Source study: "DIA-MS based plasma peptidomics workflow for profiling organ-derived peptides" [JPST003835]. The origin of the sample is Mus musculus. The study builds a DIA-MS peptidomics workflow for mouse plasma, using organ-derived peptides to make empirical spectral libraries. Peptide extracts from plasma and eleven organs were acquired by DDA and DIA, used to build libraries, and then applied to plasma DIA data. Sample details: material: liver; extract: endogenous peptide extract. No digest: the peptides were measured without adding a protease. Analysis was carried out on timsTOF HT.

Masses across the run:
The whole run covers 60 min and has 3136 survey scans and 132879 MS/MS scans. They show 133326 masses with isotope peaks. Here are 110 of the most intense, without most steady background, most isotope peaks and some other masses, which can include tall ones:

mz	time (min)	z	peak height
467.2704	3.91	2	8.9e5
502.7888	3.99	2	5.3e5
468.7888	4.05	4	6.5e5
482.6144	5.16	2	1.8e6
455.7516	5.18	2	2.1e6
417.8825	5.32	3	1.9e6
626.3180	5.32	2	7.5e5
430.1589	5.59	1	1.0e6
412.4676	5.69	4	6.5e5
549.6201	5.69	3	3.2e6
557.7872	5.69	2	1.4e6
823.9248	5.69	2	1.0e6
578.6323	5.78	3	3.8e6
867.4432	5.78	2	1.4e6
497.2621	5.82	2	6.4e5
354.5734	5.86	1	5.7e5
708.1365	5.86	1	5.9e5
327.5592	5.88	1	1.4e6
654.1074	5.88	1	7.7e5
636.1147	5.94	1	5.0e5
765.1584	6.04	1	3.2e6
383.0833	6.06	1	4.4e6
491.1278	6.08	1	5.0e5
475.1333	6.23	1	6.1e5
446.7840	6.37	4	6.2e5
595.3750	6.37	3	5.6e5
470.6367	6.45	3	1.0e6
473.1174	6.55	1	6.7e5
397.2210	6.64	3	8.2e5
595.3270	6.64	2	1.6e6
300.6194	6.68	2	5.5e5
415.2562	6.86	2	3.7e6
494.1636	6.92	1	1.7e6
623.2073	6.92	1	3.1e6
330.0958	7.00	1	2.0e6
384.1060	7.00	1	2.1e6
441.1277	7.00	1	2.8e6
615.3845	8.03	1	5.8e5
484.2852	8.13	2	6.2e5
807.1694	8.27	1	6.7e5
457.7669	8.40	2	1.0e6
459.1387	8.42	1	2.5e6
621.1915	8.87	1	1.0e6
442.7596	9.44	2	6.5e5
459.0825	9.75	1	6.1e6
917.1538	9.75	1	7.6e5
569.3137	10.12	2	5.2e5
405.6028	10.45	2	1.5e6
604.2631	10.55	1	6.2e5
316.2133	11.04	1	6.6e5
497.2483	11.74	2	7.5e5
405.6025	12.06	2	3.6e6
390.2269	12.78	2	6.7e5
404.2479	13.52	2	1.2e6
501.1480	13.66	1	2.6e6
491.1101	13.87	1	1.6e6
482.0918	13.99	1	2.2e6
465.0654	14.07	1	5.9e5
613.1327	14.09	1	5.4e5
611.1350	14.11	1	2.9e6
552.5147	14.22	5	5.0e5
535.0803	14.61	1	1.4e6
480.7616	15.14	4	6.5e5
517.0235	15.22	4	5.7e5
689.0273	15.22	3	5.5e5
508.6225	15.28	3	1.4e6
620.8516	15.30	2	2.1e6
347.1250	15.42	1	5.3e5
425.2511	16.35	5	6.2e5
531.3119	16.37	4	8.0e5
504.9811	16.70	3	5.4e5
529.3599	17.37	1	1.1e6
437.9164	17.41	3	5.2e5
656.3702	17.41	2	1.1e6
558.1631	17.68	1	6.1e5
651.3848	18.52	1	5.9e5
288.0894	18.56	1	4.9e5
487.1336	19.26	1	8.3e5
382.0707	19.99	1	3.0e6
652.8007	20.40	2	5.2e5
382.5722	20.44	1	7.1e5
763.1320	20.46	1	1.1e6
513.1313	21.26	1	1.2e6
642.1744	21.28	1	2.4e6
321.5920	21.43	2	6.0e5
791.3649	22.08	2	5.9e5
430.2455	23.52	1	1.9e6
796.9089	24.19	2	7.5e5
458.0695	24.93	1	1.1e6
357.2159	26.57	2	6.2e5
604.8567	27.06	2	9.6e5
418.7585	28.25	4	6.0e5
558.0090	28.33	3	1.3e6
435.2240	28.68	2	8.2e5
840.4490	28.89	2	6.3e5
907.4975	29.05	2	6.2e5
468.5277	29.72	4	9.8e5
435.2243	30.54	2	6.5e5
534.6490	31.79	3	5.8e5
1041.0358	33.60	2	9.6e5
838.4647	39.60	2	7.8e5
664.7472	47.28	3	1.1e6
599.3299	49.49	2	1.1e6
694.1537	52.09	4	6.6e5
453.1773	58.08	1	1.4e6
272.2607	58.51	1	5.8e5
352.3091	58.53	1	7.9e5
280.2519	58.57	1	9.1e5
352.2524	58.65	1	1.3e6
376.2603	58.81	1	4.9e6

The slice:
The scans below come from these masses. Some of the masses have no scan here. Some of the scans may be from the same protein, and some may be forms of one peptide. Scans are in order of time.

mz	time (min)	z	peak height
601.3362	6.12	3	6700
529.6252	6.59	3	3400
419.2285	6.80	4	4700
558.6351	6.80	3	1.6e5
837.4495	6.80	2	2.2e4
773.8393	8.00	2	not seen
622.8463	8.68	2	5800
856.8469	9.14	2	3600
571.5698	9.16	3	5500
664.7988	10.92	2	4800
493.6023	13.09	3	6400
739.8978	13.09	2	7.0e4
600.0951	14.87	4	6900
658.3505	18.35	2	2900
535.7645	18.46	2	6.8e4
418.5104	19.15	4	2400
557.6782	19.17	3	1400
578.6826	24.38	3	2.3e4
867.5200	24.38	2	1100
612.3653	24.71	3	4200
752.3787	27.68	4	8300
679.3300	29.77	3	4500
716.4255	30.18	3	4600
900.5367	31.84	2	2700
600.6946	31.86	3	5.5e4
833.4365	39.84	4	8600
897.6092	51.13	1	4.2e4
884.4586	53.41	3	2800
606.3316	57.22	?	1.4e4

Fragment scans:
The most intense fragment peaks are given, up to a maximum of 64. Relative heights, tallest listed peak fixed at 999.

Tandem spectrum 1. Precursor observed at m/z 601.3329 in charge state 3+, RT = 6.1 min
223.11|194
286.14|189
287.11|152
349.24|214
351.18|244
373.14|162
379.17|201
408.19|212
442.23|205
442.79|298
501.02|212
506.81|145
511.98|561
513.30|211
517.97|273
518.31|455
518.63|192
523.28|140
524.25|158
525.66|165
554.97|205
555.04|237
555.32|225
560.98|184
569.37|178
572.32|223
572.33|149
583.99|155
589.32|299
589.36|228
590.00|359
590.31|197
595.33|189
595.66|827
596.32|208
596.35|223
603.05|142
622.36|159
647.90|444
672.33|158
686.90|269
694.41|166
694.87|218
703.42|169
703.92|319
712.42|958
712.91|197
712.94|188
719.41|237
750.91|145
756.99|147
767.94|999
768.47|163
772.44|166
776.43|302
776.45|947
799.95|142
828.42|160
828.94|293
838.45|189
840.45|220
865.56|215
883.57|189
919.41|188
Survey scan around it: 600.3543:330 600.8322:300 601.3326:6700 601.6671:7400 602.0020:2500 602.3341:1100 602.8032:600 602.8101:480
Assignment: SYQEGKPEPAKQALKK, fairly high
From: Succinate dehydrogenase assembly factor 4, mitochondrial (Sdhaf4, Q8BTE0)
Interpreted peaks:
223.11: a2
379.17: b3
506.81: y9^2+
517.97: y14^3+
572.32: y15^3+
595.33: precursor-18^3+
595.66: precursor-17^3+
647.90: y12^2+
672.33: b12^2+
703.42: y13-18^2+
712.42: y13^2+
767.94: y14-17^2+
776.45: y14^2+
883.57: y8
919.41: b8

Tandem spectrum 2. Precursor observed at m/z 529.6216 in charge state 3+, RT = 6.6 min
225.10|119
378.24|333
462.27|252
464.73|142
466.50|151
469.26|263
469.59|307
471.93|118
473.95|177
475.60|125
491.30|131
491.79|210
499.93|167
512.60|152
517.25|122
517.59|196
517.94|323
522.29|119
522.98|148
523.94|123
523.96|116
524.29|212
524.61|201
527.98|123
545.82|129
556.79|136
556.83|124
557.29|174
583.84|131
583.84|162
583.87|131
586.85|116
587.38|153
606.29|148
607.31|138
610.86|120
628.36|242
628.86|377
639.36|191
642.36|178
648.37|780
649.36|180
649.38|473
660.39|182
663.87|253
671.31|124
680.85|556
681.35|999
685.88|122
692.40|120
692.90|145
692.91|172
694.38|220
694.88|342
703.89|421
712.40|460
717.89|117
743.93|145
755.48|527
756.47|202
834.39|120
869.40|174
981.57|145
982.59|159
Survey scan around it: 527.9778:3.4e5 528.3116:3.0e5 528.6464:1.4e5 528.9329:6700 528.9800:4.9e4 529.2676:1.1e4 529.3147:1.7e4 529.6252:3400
Assignment: YQEGKPEPAKQALK, fairly high
From: Succinate dehydrogenase assembly factor 4, mitochondrial (Sdhaf4, Q8BTE0)
Interpreted peaks:
378.24: y7^2+
523.96: precursor-17^3+
524.29: precursor-17^3+ iso1
583.84: y11^2+
587.38: y5
606.29: b5
639.36: y12-18^2+
648.37: y12^2+
703.89: y13-17^2+
712.40: y13^2+
755.48: y7
981.57: y9

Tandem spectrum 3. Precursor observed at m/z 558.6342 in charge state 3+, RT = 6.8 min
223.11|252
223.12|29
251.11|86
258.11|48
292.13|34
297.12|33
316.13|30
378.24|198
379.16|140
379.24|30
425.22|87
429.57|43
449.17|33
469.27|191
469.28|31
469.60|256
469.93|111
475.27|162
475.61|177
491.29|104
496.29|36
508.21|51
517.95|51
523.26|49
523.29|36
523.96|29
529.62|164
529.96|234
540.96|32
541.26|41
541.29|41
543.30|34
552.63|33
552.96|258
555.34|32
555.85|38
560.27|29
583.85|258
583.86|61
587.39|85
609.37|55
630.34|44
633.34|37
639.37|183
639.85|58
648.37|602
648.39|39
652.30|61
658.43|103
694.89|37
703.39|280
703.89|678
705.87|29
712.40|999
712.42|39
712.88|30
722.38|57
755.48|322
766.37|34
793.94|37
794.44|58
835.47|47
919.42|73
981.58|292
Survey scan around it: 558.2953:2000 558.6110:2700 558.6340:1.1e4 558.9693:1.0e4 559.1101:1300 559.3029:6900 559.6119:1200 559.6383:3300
Against scan 2, the neutral mass is about 87.04 Da heavier. Shared peaks include scan 2's y5, y7, y7^2+, y9, y11^2+, y12^2+ and y13^2+.
Assignment: SYQEGKPEPAKQALK, high
From: Succinate dehydrogenase assembly factor 4, mitochondrial (Sdhaf4, Q8BTE0)
Interpreted peaks:
223.11: a2
251.11: b2
258.11: internal QE
292.13: internal YQ
378.24: y7^2+
379.16: b3
475.27: y13^3+
475.61: y13^3+ iso1
491.29: y9^2+
496.29: internal PAKQA
508.21: b4
529.62: y14^3+
529.96: y14^3+ iso1
552.63: precursor-18^3+
552.96: precursor-17^3+
555.34: y10^2+
555.85: y10^2+ iso1
583.85: y11^2+
587.39: y5
609.37: internal PAKQAL
639.37: y12-18^2+
648.37: y12^2+
658.43: y6
703.39: y13-18^2+
703.89: y13-17^2+
712.40: y13^2+
755.48: y7
793.94: y14^2+
794.44: y14^2+ iso1
919.42: b8
981.58: y9

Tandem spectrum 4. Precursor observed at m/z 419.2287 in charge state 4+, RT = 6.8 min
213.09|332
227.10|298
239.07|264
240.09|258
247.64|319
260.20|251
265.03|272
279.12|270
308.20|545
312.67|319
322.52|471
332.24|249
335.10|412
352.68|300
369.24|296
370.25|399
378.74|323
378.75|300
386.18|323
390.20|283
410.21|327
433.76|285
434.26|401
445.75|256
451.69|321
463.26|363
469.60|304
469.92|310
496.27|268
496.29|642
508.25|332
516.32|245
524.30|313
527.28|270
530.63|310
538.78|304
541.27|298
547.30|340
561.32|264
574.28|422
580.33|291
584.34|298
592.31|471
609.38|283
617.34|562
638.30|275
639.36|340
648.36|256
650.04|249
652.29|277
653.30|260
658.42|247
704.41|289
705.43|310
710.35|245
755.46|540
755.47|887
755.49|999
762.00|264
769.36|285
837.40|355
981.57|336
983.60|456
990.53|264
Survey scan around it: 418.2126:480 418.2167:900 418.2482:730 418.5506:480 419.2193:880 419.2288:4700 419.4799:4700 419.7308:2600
Same neutral mass as scan 3, at another charge and at about the same time. Shared peaks include that scan's y6, y7, y9 and y12^2+.
Assignment: SYQEGKPEPAKQALK, fairly high
From: Succinate dehydrogenase assembly factor 4, mitochondrial (Sdhaf4, Q8BTE0)
Interpreted peaks:
260.20: y2
433.76: y8-18^2+
451.69: b8-17^2+
639.36: y12-18^2+
648.36: y12^2+
658.42: y6
755.47: y7
981.57: y9

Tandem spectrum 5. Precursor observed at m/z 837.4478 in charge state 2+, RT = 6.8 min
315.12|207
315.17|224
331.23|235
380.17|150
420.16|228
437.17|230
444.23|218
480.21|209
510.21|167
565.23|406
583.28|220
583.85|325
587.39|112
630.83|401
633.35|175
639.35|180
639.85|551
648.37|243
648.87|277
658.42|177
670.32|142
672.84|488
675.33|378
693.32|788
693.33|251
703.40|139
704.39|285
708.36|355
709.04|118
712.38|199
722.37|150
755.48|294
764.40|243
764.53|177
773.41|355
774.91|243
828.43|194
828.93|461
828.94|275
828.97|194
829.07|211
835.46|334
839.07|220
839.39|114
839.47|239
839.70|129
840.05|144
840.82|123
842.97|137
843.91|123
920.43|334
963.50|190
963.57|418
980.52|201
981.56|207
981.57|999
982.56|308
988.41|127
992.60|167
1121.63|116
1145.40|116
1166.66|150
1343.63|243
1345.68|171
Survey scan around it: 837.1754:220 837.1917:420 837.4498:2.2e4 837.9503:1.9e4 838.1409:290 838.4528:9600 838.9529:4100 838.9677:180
The same neutral mass as scan 3, in a different charge state and at about the same time. The peaks in common include scan 3's y5, y6, y7, y9, y11^2+ and y12^2+.
Assignment: SYQEGKPEPAKQALK, high
From: Succinate dehydrogenase assembly factor 4, mitochondrial (Sdhaf4, Q8BTE0)
Interpreted peaks:
331.23: y3
565.23: b5
583.85: y11^2+
587.39: y5
648.37: y12^2+
648.87: y12^2+ iso1
658.42: y6
693.32: b6
703.40: y13-18^2+
755.48: y7
764.40: b14^2+
828.93: precursor-17^2+
963.57: y9-18
981.57: y9

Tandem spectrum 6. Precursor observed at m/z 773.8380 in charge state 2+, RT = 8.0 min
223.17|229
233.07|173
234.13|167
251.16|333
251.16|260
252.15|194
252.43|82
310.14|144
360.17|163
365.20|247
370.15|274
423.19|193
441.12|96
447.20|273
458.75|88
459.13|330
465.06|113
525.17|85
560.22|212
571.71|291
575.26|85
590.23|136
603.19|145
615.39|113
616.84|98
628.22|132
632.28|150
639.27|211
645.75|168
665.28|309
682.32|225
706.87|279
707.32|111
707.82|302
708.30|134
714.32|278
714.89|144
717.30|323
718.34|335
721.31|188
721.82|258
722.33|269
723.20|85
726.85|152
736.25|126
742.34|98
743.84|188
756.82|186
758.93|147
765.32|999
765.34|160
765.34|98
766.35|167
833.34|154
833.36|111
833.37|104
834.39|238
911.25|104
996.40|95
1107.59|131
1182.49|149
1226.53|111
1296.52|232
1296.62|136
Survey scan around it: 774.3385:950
Assignment: LHNGEYSNGQHGFS, high
From: Procathepsin L (Ctsl, P06797)
Interpreted peaks:
310.14: y3
447.20: y4
575.26: y5
632.28: y6
639.27: b12-17^2+
708.30: y13-18^2+
714.32: b6
717.30: y13^2+
721.31: b13^2+
765.32: precursor-17^2+
833.36: y8
996.40: y9
1182.49: y11
1296.52: y12

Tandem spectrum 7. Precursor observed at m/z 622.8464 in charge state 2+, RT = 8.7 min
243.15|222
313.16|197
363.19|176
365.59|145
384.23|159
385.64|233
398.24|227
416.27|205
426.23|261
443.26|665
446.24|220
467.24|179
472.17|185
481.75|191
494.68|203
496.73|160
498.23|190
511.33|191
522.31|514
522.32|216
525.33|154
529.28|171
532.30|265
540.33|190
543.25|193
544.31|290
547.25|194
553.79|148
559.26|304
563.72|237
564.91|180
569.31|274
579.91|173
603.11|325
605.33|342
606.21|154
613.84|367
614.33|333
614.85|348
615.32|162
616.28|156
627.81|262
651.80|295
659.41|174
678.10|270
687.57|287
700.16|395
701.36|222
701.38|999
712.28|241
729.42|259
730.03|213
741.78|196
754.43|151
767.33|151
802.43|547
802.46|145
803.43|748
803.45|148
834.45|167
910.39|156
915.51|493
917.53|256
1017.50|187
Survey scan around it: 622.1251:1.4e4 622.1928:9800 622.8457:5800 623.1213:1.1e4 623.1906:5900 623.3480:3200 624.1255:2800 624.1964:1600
Assignment: SNKITPIQSKE, high
From: Adenylate kinase 4, mitochondrial (Ak4, Q9WUR9)
Interpreted peaks:
313.16: b3-17
363.19: y3
426.23: b4-17
443.26: b4
522.31: y9^2+
544.31: b5
613.84: precursor-18^2+
614.33: precursor-17^2+
701.38: y6
754.43: b7
802.43: y7
915.51: y8

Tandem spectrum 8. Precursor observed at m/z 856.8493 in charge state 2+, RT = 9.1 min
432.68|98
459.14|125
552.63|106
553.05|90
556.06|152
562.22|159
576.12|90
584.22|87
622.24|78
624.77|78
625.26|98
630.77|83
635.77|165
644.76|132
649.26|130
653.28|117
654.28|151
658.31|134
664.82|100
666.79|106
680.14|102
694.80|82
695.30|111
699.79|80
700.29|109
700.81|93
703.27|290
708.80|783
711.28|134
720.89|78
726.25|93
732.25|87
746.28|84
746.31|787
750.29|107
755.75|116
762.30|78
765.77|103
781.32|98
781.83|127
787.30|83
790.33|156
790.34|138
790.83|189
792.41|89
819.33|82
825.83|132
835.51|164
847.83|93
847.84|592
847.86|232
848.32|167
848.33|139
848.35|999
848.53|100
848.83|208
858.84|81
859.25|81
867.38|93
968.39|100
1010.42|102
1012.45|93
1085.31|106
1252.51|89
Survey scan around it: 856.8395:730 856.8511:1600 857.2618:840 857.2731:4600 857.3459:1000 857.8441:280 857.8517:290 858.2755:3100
Assignment: EYDGHTTYPSHQYD, high
From: Flavin reductase (NADPH) (Blvrb, Q923D2)
Interpreted peaks:
562.22: y4
624.77: y10^2+
644.76: b11^2+
649.26: y5
653.28: y11^2+
699.79: b12-18^2+
700.29: b12-18^2+ iso1
703.27: b6
708.80: b12^2+
746.31: y6
781.32: b13-18^2+
781.83: b13-18^2+ iso1
790.33: b13^2+
790.83: b13^2+ iso1
847.84: precursor-18^2+
848.33: precursor-17^2+
1010.42: y8

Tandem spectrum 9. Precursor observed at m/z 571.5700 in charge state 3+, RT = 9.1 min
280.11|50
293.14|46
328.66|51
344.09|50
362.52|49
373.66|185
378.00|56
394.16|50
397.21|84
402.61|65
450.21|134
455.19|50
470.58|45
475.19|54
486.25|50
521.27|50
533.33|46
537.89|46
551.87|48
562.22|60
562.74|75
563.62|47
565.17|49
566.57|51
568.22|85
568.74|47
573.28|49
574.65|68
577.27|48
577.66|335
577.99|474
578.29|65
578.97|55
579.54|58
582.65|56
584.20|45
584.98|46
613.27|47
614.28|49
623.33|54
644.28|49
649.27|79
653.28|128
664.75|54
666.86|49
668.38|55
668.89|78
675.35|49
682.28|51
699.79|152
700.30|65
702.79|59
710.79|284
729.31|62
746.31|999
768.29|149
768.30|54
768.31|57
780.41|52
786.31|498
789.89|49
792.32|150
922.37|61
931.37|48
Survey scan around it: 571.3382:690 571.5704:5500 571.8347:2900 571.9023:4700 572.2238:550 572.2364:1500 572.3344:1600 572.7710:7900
The same neutral mass as scan 8, in a different charge state and at about the same time. Shared peaks include that scan's y4, y5, y6 and y11^2+.
Assignment: EYDGHTTYPSHQYD, high
From: Flavin reductase (NADPH) (Blvrb, Q923D2)
Interpreted peaks:
373.66: y6^2+
450.21: internal PSHQ
455.19: y7^2+
475.19: b8-18^2+
562.22: y4
644.28: y11-18^2+
649.27: y5
653.28: y11^2+
699.79: b12-18^2+
710.79: y12^2+
746.31: y6
786.31: b7-18
792.32: y13^2+

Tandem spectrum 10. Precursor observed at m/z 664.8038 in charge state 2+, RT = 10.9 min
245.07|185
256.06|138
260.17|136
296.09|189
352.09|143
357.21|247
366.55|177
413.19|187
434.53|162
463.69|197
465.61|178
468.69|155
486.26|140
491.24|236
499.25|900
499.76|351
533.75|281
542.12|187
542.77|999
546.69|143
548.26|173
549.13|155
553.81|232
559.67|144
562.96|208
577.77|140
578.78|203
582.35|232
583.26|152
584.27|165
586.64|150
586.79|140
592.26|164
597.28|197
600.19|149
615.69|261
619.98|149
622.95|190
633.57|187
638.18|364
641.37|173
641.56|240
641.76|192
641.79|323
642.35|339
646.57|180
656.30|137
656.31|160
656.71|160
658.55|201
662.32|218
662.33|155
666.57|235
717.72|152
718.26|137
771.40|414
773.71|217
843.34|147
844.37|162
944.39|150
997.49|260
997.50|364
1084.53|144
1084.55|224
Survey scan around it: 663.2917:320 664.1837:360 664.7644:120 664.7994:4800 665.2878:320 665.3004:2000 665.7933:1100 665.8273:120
Assignment: EDSPEEREPLQ, high
From: Succinate dehydrogenase assembly factor 4, mitochondrial (Sdhaf4, Q8BTE0)
Interpreted peaks:
245.07: b2
357.21: y3
486.26: y4
499.25: y8^2+
533.75: y9-18^2+
542.77: y9^2+
583.26: b10-17^2+
642.35: y5
656.30: precursor-17^2+
771.40: y6
843.34: b7
997.49: y8
1084.53: y9

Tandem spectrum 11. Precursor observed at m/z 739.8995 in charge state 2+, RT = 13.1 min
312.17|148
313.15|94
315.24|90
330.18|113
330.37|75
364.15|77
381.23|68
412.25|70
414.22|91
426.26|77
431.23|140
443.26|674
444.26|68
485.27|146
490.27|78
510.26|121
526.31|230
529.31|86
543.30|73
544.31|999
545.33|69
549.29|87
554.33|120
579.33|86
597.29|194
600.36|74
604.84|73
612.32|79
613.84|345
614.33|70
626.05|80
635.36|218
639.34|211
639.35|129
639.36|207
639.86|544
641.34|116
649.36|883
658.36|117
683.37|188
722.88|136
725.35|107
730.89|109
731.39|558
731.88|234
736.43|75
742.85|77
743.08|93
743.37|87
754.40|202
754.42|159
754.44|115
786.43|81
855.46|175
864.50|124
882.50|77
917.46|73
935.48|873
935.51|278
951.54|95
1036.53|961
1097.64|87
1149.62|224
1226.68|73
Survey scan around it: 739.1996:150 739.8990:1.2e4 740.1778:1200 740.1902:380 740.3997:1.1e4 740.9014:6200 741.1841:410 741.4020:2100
Compared with scan 7, the neutral mass is about 234.11 Da heavier. Recurring here: scan 7's b4, b5 and b7. Moved by the same mass, divided by the ion's charge: that scan's y3 to 597.29 (y5 here), y6 to 935.48 (y8 here), y7 to 1036.53 (y9 here), y8 to 1149.62 (y10 here), y9^2+ to 639.35 (y11^2+ here).
Assignment: SNKITPIQSKEAY, high
From: Adenylate kinase 4, mitochondrial (Ak4, Q9WUR9)
Interpreted peaks:
312.17: b3-18
313.15: b3-17
330.18: b3
364.15: y3-18
443.26: b4
485.27: b9^2+
510.26: y4
526.31: b5-18
544.31: b5
554.33: internal PIQSK
597.29: y5
604.84: b11-18^2+
613.84: b11^2+
639.35: y11^2+
649.36: b12^2+
725.35: y6
730.89: precursor-18^2+
731.39: precursor-17^2+
736.43: b7-18
754.44: b7
864.50: b8-18
882.50: b8
917.46: y8-18
935.48: y8
951.54: b9-18
1036.53: y9
1097.64: b10
1149.62: y10
1226.68: b11

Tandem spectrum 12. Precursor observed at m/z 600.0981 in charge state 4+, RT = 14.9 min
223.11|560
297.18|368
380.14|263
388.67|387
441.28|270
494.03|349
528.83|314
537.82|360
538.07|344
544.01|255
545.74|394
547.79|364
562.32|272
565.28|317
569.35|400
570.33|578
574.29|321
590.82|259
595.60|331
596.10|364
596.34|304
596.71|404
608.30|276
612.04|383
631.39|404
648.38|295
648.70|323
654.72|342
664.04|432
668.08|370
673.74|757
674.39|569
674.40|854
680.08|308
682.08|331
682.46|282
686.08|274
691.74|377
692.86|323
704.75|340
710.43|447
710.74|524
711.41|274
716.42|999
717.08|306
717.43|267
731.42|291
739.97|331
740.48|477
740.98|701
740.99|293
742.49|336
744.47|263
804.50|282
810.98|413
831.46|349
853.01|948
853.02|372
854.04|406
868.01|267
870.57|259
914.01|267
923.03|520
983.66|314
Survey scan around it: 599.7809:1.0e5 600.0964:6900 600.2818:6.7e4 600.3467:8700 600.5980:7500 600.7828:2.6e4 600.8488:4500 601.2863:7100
Relative to scan 3, this peptide measures about 723.48 Da heavier. Shifted by that mass, divided by the ion's charge: scan 3's y7^2+ to 739.97 (y14^2+ here), y9^2+ to 853.02 (y16^2+ here), y13^3+ to 716.42 (y20^3+ here).
Assignment: SYQEGKPEPAKQALKKSKLPLG, fairly high
From: Succinate dehydrogenase assembly factor 4, mitochondrial (Sdhaf4, Q8BTE0)
Interpreted peaks:
223.11: a2
595.60: precursor-18^4+
608.30: b11^2+
673.74: y19^3+
716.42: y20^3+
739.97: y14^2+
740.48: y14^2+ iso1
740.98: y14^2+ iso2
742.49: y7
804.50: y15^2+
853.02: y16^2+
870.57: y8
983.66: y9

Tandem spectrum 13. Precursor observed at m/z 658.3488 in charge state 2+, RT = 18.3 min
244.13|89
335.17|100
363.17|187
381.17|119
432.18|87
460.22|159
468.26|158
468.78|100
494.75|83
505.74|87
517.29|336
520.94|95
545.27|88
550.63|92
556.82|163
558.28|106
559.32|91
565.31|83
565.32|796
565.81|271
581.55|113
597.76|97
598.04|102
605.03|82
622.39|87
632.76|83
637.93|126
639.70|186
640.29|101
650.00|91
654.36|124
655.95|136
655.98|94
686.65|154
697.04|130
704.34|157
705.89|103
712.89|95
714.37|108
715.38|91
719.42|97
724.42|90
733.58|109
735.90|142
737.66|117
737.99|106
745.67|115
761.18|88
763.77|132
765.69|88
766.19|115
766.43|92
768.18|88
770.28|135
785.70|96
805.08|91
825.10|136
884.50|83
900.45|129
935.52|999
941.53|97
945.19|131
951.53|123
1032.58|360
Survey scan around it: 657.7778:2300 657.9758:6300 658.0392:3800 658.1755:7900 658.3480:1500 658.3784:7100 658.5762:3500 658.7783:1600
Assignment: EGPPPPPEVPKTA, fairly high
From: Large ribosomal subunit protein uL22m (Mrpl22, Q8BU88)
Interpreted peaks:
363.17: b4-18
381.17: b4
460.22: b5-18
468.26: y9^2+
565.31: y11^2+
900.45: b9
935.52: y9
1032.58: y10

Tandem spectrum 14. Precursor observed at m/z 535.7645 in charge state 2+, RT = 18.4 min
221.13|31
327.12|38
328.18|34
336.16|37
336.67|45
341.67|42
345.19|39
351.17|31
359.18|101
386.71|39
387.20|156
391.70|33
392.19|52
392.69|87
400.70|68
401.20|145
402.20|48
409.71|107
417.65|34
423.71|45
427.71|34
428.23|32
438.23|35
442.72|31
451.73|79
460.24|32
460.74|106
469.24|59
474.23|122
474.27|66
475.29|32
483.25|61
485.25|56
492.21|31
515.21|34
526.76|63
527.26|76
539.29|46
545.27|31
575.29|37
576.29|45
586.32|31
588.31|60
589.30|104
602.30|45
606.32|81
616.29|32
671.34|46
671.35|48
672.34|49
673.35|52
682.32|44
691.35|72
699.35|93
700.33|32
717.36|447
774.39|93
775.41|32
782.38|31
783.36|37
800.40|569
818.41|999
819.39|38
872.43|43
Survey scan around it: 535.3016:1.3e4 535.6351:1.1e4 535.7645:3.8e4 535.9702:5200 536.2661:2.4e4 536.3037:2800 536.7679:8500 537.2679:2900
Assignment: TPKFDQTFS, high
From: Procathepsin L (Ctsl, P06797)
Interpreted peaks:
336.16: y3-18
359.18: b6^2+
400.70: b7-18^2+
401.20: b7-17^2+
409.71: b7^2+
427.71: y7-18^2+
474.23: b8-18^2+
474.27: b4
483.25: b8^2+
485.25: y8^2+
526.76: precursor-18^2+
527.26: precursor-17^2+
589.30: b5
699.35: b6-18
700.33: b6-17
717.36: b6
800.40: b7-18
818.41: b7
872.43: y7

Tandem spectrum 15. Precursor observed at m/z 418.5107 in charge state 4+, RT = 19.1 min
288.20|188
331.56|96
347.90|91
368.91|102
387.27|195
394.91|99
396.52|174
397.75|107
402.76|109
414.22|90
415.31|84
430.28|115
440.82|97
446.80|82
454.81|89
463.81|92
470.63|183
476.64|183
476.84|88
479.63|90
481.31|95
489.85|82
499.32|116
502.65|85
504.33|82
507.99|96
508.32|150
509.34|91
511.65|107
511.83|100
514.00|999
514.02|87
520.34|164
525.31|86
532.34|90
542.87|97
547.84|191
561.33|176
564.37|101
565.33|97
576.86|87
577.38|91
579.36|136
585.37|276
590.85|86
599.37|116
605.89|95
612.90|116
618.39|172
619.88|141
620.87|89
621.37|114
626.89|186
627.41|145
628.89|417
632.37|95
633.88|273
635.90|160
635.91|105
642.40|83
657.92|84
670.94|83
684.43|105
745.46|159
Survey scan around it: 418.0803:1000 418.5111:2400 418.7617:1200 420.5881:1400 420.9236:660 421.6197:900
Assignment: MLRLQKRLASSVLR, high
From: Large ribosomal subunit protein eL19 (Rpl19, P84099)
Interpreted peaks:
288.20: y2
387.27: y3
514.00: y13^3+
520.34: b8^2+
561.33: y5
579.36: y10^2+
590.85: b10-17^2+
599.37: b10^2+
626.89: y11-18^2+
632.37: y6
633.88: b11-18^2+
635.90: y11^2+
745.46: y7

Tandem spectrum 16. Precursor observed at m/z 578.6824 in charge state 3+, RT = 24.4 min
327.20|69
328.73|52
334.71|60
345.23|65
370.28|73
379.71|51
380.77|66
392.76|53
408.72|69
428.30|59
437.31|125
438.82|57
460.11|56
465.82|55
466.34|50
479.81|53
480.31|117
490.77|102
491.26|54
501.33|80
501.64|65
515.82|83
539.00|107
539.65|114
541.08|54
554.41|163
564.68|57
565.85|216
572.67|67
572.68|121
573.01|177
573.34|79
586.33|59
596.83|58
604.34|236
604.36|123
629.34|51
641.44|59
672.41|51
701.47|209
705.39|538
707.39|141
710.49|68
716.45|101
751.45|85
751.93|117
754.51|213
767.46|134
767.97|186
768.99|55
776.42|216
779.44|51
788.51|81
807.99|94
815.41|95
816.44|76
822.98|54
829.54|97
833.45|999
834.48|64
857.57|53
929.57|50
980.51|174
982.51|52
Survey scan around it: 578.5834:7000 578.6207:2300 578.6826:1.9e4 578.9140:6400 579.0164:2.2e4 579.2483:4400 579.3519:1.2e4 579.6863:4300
Assignment: TVKKIAIFGATGRTGLT, high
From: Flavin reductase (NADPH) (Blvrb, Q923D2)
Interpreted peaks:
370.28: internal KKI
379.71: y8-18^2+
408.72: y9-17^2+
479.81: b9^2+
490.77: y10^2+
565.85: b11^2+
572.68: precursor-18^3+
573.01: precursor-17^3+
586.33: y6-18
604.34: y6
641.44: b6
672.41: b13^2+
705.39: y7
751.45: b15^2+
754.51: b7
767.46: y15^2+
776.42: y8
807.99: b16^2+
833.45: y9
980.51: y10

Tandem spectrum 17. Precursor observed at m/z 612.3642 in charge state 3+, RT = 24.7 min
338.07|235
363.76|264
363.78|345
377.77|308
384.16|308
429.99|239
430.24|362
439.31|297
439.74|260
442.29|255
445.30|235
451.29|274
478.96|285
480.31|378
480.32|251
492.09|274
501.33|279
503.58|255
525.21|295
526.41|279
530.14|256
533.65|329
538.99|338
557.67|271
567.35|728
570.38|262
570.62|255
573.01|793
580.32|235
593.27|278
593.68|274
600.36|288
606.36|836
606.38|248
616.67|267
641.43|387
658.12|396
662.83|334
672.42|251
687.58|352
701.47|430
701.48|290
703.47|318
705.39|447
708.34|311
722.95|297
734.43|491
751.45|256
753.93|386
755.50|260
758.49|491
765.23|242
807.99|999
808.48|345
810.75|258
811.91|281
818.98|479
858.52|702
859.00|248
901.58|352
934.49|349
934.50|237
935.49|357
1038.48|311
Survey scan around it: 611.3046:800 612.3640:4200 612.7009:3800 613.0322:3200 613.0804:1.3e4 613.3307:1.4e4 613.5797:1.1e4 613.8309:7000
Compared with scan 16, the neutral mass is about 101.05 Da heavier. Shared peaks include scan 16's b6, b13^2+, b15^2+ and b16^2+. Shifted by that mass: that scan's y6 to 705.39 (y7 here), y9 to 934.49 (y10 here).
Assignment: TVKKIAIFGATGRTGLTT, high
From: Flavin reductase (NADPH) (Blvrb, Q923D2)
Interpreted peaks:
377.77: b7^2+
430.24: y9-18^2+
439.31: b4-18
442.29: b8-18^2+
451.29: b8^2+
606.36: precursor-18^3+
641.43: b6
672.42: b13^2+
705.39: y7
722.95: b14^2+
751.45: b15^2+
753.93: y15^2+
807.99: b16^2+
858.52: b17^2+
859.00: y17-17^2+
901.58: b8
934.49: y10

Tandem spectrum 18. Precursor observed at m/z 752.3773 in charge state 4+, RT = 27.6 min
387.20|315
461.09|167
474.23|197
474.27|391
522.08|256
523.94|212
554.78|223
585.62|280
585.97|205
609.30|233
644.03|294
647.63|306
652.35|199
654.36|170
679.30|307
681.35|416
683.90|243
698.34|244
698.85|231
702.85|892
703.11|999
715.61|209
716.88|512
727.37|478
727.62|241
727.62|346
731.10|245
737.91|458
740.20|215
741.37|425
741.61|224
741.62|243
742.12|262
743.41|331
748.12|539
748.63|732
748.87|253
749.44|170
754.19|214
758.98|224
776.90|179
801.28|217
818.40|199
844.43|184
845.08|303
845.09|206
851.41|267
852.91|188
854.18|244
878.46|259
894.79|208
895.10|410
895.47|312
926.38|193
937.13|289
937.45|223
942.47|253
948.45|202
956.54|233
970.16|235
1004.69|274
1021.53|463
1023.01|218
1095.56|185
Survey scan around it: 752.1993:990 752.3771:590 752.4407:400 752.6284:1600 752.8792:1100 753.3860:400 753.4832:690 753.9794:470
Assignment: TPKFDQTFSAEWHQWKSTHRRLYG, low
From: Procathepsin L (Ctsl, P06797), if the peptide is right
Interpreted peaks:
474.23: b8-18^2+
474.27: b4
652.35: y10^2+
681.35: y16^3+
702.85: y22^4+
703.11: y22^4+ iso1
748.12: precursor-17^4+
818.40: b7
845.08: y20^3+
942.47: y14^2+
948.45: b8-17
1021.53: y16^2+

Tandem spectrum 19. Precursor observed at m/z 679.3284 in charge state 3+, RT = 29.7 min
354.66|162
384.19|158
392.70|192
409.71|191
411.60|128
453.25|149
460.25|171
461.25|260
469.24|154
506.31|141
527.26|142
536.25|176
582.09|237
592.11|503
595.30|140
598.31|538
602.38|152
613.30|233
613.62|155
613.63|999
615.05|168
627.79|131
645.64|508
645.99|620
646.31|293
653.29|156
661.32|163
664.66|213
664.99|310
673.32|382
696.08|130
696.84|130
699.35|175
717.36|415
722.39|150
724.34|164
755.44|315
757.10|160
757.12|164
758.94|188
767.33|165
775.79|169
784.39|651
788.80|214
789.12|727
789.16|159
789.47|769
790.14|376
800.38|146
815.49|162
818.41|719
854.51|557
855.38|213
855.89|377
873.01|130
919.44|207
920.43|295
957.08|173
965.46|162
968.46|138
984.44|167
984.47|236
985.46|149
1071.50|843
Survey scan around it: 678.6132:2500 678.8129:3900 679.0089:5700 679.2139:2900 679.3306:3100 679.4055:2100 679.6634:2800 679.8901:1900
Relative to scan 14, the neutral mass is about 965.45 Da heavier. Recurring here: that scan's b6, b7 and b7^2+.
Assignment: TPKFDQTFSAEWHQWK, high
From: Procathepsin L (Ctsl, P06797)
Interpreted peaks:
384.19: y5-17^2+
392.70: y5^2+
409.71: b7^2+
461.25: y3
527.26: y8-18^2+
536.25: y8^2+
598.31: y4
645.64: y15^3+
673.32: precursor-18^3+
699.35: b6-18
717.36: b6
724.34: y11^2+
784.39: y5
800.38: b7-18
818.41: b7
855.38: y13^2+
855.89: y13^2+ iso1
919.44: y14^2+
965.46: b8
984.47: y7
1071.50: y8

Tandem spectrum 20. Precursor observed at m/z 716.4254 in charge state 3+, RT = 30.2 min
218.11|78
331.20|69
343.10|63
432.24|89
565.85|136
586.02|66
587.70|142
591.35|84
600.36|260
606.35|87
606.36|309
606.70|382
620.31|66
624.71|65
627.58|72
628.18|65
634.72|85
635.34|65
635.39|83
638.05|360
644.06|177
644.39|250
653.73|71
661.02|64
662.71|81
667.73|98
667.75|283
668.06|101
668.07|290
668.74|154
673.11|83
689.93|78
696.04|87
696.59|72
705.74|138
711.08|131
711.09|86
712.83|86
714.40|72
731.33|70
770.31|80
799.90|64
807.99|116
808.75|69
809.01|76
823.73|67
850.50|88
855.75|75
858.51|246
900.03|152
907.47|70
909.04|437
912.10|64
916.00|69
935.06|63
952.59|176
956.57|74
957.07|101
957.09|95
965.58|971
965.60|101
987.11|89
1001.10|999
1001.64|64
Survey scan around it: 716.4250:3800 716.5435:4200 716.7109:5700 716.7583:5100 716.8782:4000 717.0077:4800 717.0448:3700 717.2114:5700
Assignment: TVKKIAIFGATGRTGLTTLAQ, fairly high
From: Flavin reductase (NADPH) (Blvrb, Q923D2)
Interpreted peaks:
218.11: y2
331.20: y3
432.24: y4
565.85: b11^2+
807.99: b16^2+
858.51: b17^2+
900.03: b18-18^2+
909.04: b18^2+
956.57: b19-18^2+
957.07: b19-17^2+
965.58: b19^2+
1001.10: b20^2+

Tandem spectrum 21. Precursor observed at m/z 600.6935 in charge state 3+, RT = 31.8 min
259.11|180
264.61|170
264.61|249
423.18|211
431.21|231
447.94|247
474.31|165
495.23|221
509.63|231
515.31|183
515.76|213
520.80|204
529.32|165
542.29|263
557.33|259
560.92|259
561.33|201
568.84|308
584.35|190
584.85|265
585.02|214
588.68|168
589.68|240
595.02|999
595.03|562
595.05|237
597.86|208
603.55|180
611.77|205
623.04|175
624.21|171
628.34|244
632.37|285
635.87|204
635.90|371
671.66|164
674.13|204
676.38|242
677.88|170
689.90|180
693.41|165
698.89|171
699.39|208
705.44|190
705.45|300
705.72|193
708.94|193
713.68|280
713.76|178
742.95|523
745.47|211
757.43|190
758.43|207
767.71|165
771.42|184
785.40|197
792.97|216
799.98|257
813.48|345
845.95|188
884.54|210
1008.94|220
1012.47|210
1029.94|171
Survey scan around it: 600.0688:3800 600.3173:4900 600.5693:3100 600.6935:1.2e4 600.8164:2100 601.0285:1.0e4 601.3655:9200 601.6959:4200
Relative to scan 15, the neutral mass is about 129.04 Da heavier. Shared peaks include that scan's y5, y6, y7 and y11^2+. Shifted by that mass, divided by the ion's charge: that scan's b8^2+ to 584.85 (b9^2+ here).
Assignment: [+42.0106]-SMLRLQKRLASSVLR, high
From: Large ribosomal subunit protein eL19 (Rpl19, P84099)
Interpreted peaks:
474.31: y4
561.33: y5
584.85: b9^2+
595.02: precursor-17^3+
632.37: y6
635.90: y11^2+
698.89: b12-17^2+
699.39: b12-17^2+ iso1
705.44: y12-17^2+
745.47: y7
771.42: b6
813.48: b14^2+
884.54: y8-17

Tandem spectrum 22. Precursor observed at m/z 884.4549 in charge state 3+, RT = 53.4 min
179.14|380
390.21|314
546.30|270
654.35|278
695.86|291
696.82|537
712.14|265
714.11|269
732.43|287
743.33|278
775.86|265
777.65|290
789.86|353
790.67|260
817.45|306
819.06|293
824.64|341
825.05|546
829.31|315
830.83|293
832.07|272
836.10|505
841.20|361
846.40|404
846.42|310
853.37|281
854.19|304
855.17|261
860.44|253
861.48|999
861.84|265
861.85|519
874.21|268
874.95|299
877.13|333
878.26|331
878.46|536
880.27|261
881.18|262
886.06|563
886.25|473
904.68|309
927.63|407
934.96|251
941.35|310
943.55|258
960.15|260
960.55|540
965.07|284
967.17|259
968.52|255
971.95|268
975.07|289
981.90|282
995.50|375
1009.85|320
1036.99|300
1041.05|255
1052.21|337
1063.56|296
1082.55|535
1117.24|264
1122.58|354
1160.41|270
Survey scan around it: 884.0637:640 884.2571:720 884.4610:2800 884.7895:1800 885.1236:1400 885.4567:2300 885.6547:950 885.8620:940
Assignment: TSATKGTGLDEAMEWLVETLKSRQ, fairly high
From: ADP-ribosylation factor-like protein 1 (Arl1, P61211)
Interpreted peaks:
390.21: y3
696.82: b14^2+
732.43: y6
789.86: b15^2+
817.45: b9
846.40: b16^2+
860.44: y14^2+
861.48: y7
878.46: precursor-18^3+
960.55: y8
1122.58: b21-18^2+

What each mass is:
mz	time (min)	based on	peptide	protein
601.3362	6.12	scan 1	SYQEGKPEPAKQALKK	Sdhaf4
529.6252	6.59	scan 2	YQEGKPEPAKQALK	Sdhaf4
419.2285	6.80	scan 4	SYQEGKPEPAKQALK	Sdhaf4
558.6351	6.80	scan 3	SYQEGKPEPAKQALK	Sdhaf4
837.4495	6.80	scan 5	SYQEGKPEPAKQALK	Sdhaf4
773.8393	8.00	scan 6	LHNGEYSNGQHGFS	Ctsl
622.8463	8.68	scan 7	SNKITPIQSKE	Ak4
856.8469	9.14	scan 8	EYDGHTTYPSHQYD	Blvrb
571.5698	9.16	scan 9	EYDGHTTYPSHQYD	Blvrb
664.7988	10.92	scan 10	EDSPEEREPLQ	Sdhaf4
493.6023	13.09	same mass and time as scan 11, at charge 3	SNKITPIQSKEAY	Ak4
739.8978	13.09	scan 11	SNKITPIQSKEAY	Ak4
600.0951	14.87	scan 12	SYQEGKPEPAKQALKKSKLPLG	Sdhaf4
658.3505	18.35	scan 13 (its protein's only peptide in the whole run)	EGPPPPPEVPKTA	Mrpl22 (rests on one peptide)
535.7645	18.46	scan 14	TPKFDQTFS	Ctsl
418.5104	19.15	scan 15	MLRLQKRLASSVLR	Rpl19
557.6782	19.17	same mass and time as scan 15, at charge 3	MLRLQKRLASSVLR	Rpl19
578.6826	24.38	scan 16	TVKKIAIFGATGRTGLT	Blvrb
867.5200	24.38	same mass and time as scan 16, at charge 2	TVKKIAIFGATGRTGLT	Blvrb
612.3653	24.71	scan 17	TVKKIAIFGATGRTGLTT	Blvrb
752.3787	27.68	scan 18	TPKFDQTFSAEWHQWKSTHRRLYG (uncertain)	Ctsl, if the peptide is right
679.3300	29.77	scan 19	TPKFDQTFSAEWHQWK	Ctsl
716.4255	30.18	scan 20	TVKKIAIFGATGRTGLTTLAQ	Blvrb
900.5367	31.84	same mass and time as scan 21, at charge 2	[+42.0106]-SMLRLQKRLASSVLR	Rpl19
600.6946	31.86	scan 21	[+42.0106]-SMLRLQKRLASSVLR	Rpl19
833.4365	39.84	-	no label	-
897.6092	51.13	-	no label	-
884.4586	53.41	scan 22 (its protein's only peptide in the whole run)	TSATKGTGLDEAMEWLVETLKSRQ	Arl1 (rests on one peptide)
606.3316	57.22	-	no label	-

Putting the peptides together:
- Scans 1, 2, 3, 4, 5, 10 and 12: 5 peptides of Succinate dehydrogenase assembly factor 4, mitochondrial (Sdhaf4, Q8BTE0). These scans cover residues 31-52 and 58-68 of its 104 residues.
- Scans 6, 14 and 19: 3 peptides of Procathepsin L (Ctsl, P06797). These scans cover residues 18-33 and 61-74 of its 334 residues. Scan 18 may belong here too.
- Scans 7 and 11: 2 peptides of Adenylate kinase 4, mitochondrial (Ak4, Q9WUR9). These scans cover residues 211-223 of its 223 residues.
- Scans 8, 9, 16, 17 and 20: 4 peptides of Flavin reductase (NADPH) (Blvrb, Q923D2). These scans cover residues 2-22 and 193-206 of its 206 residues.
- Scans 15 and 21: 2 peptides of Large ribosomal subunit protein eL19 (Rpl19, P84099). These scans cover residues 2-16 of its 196 residues.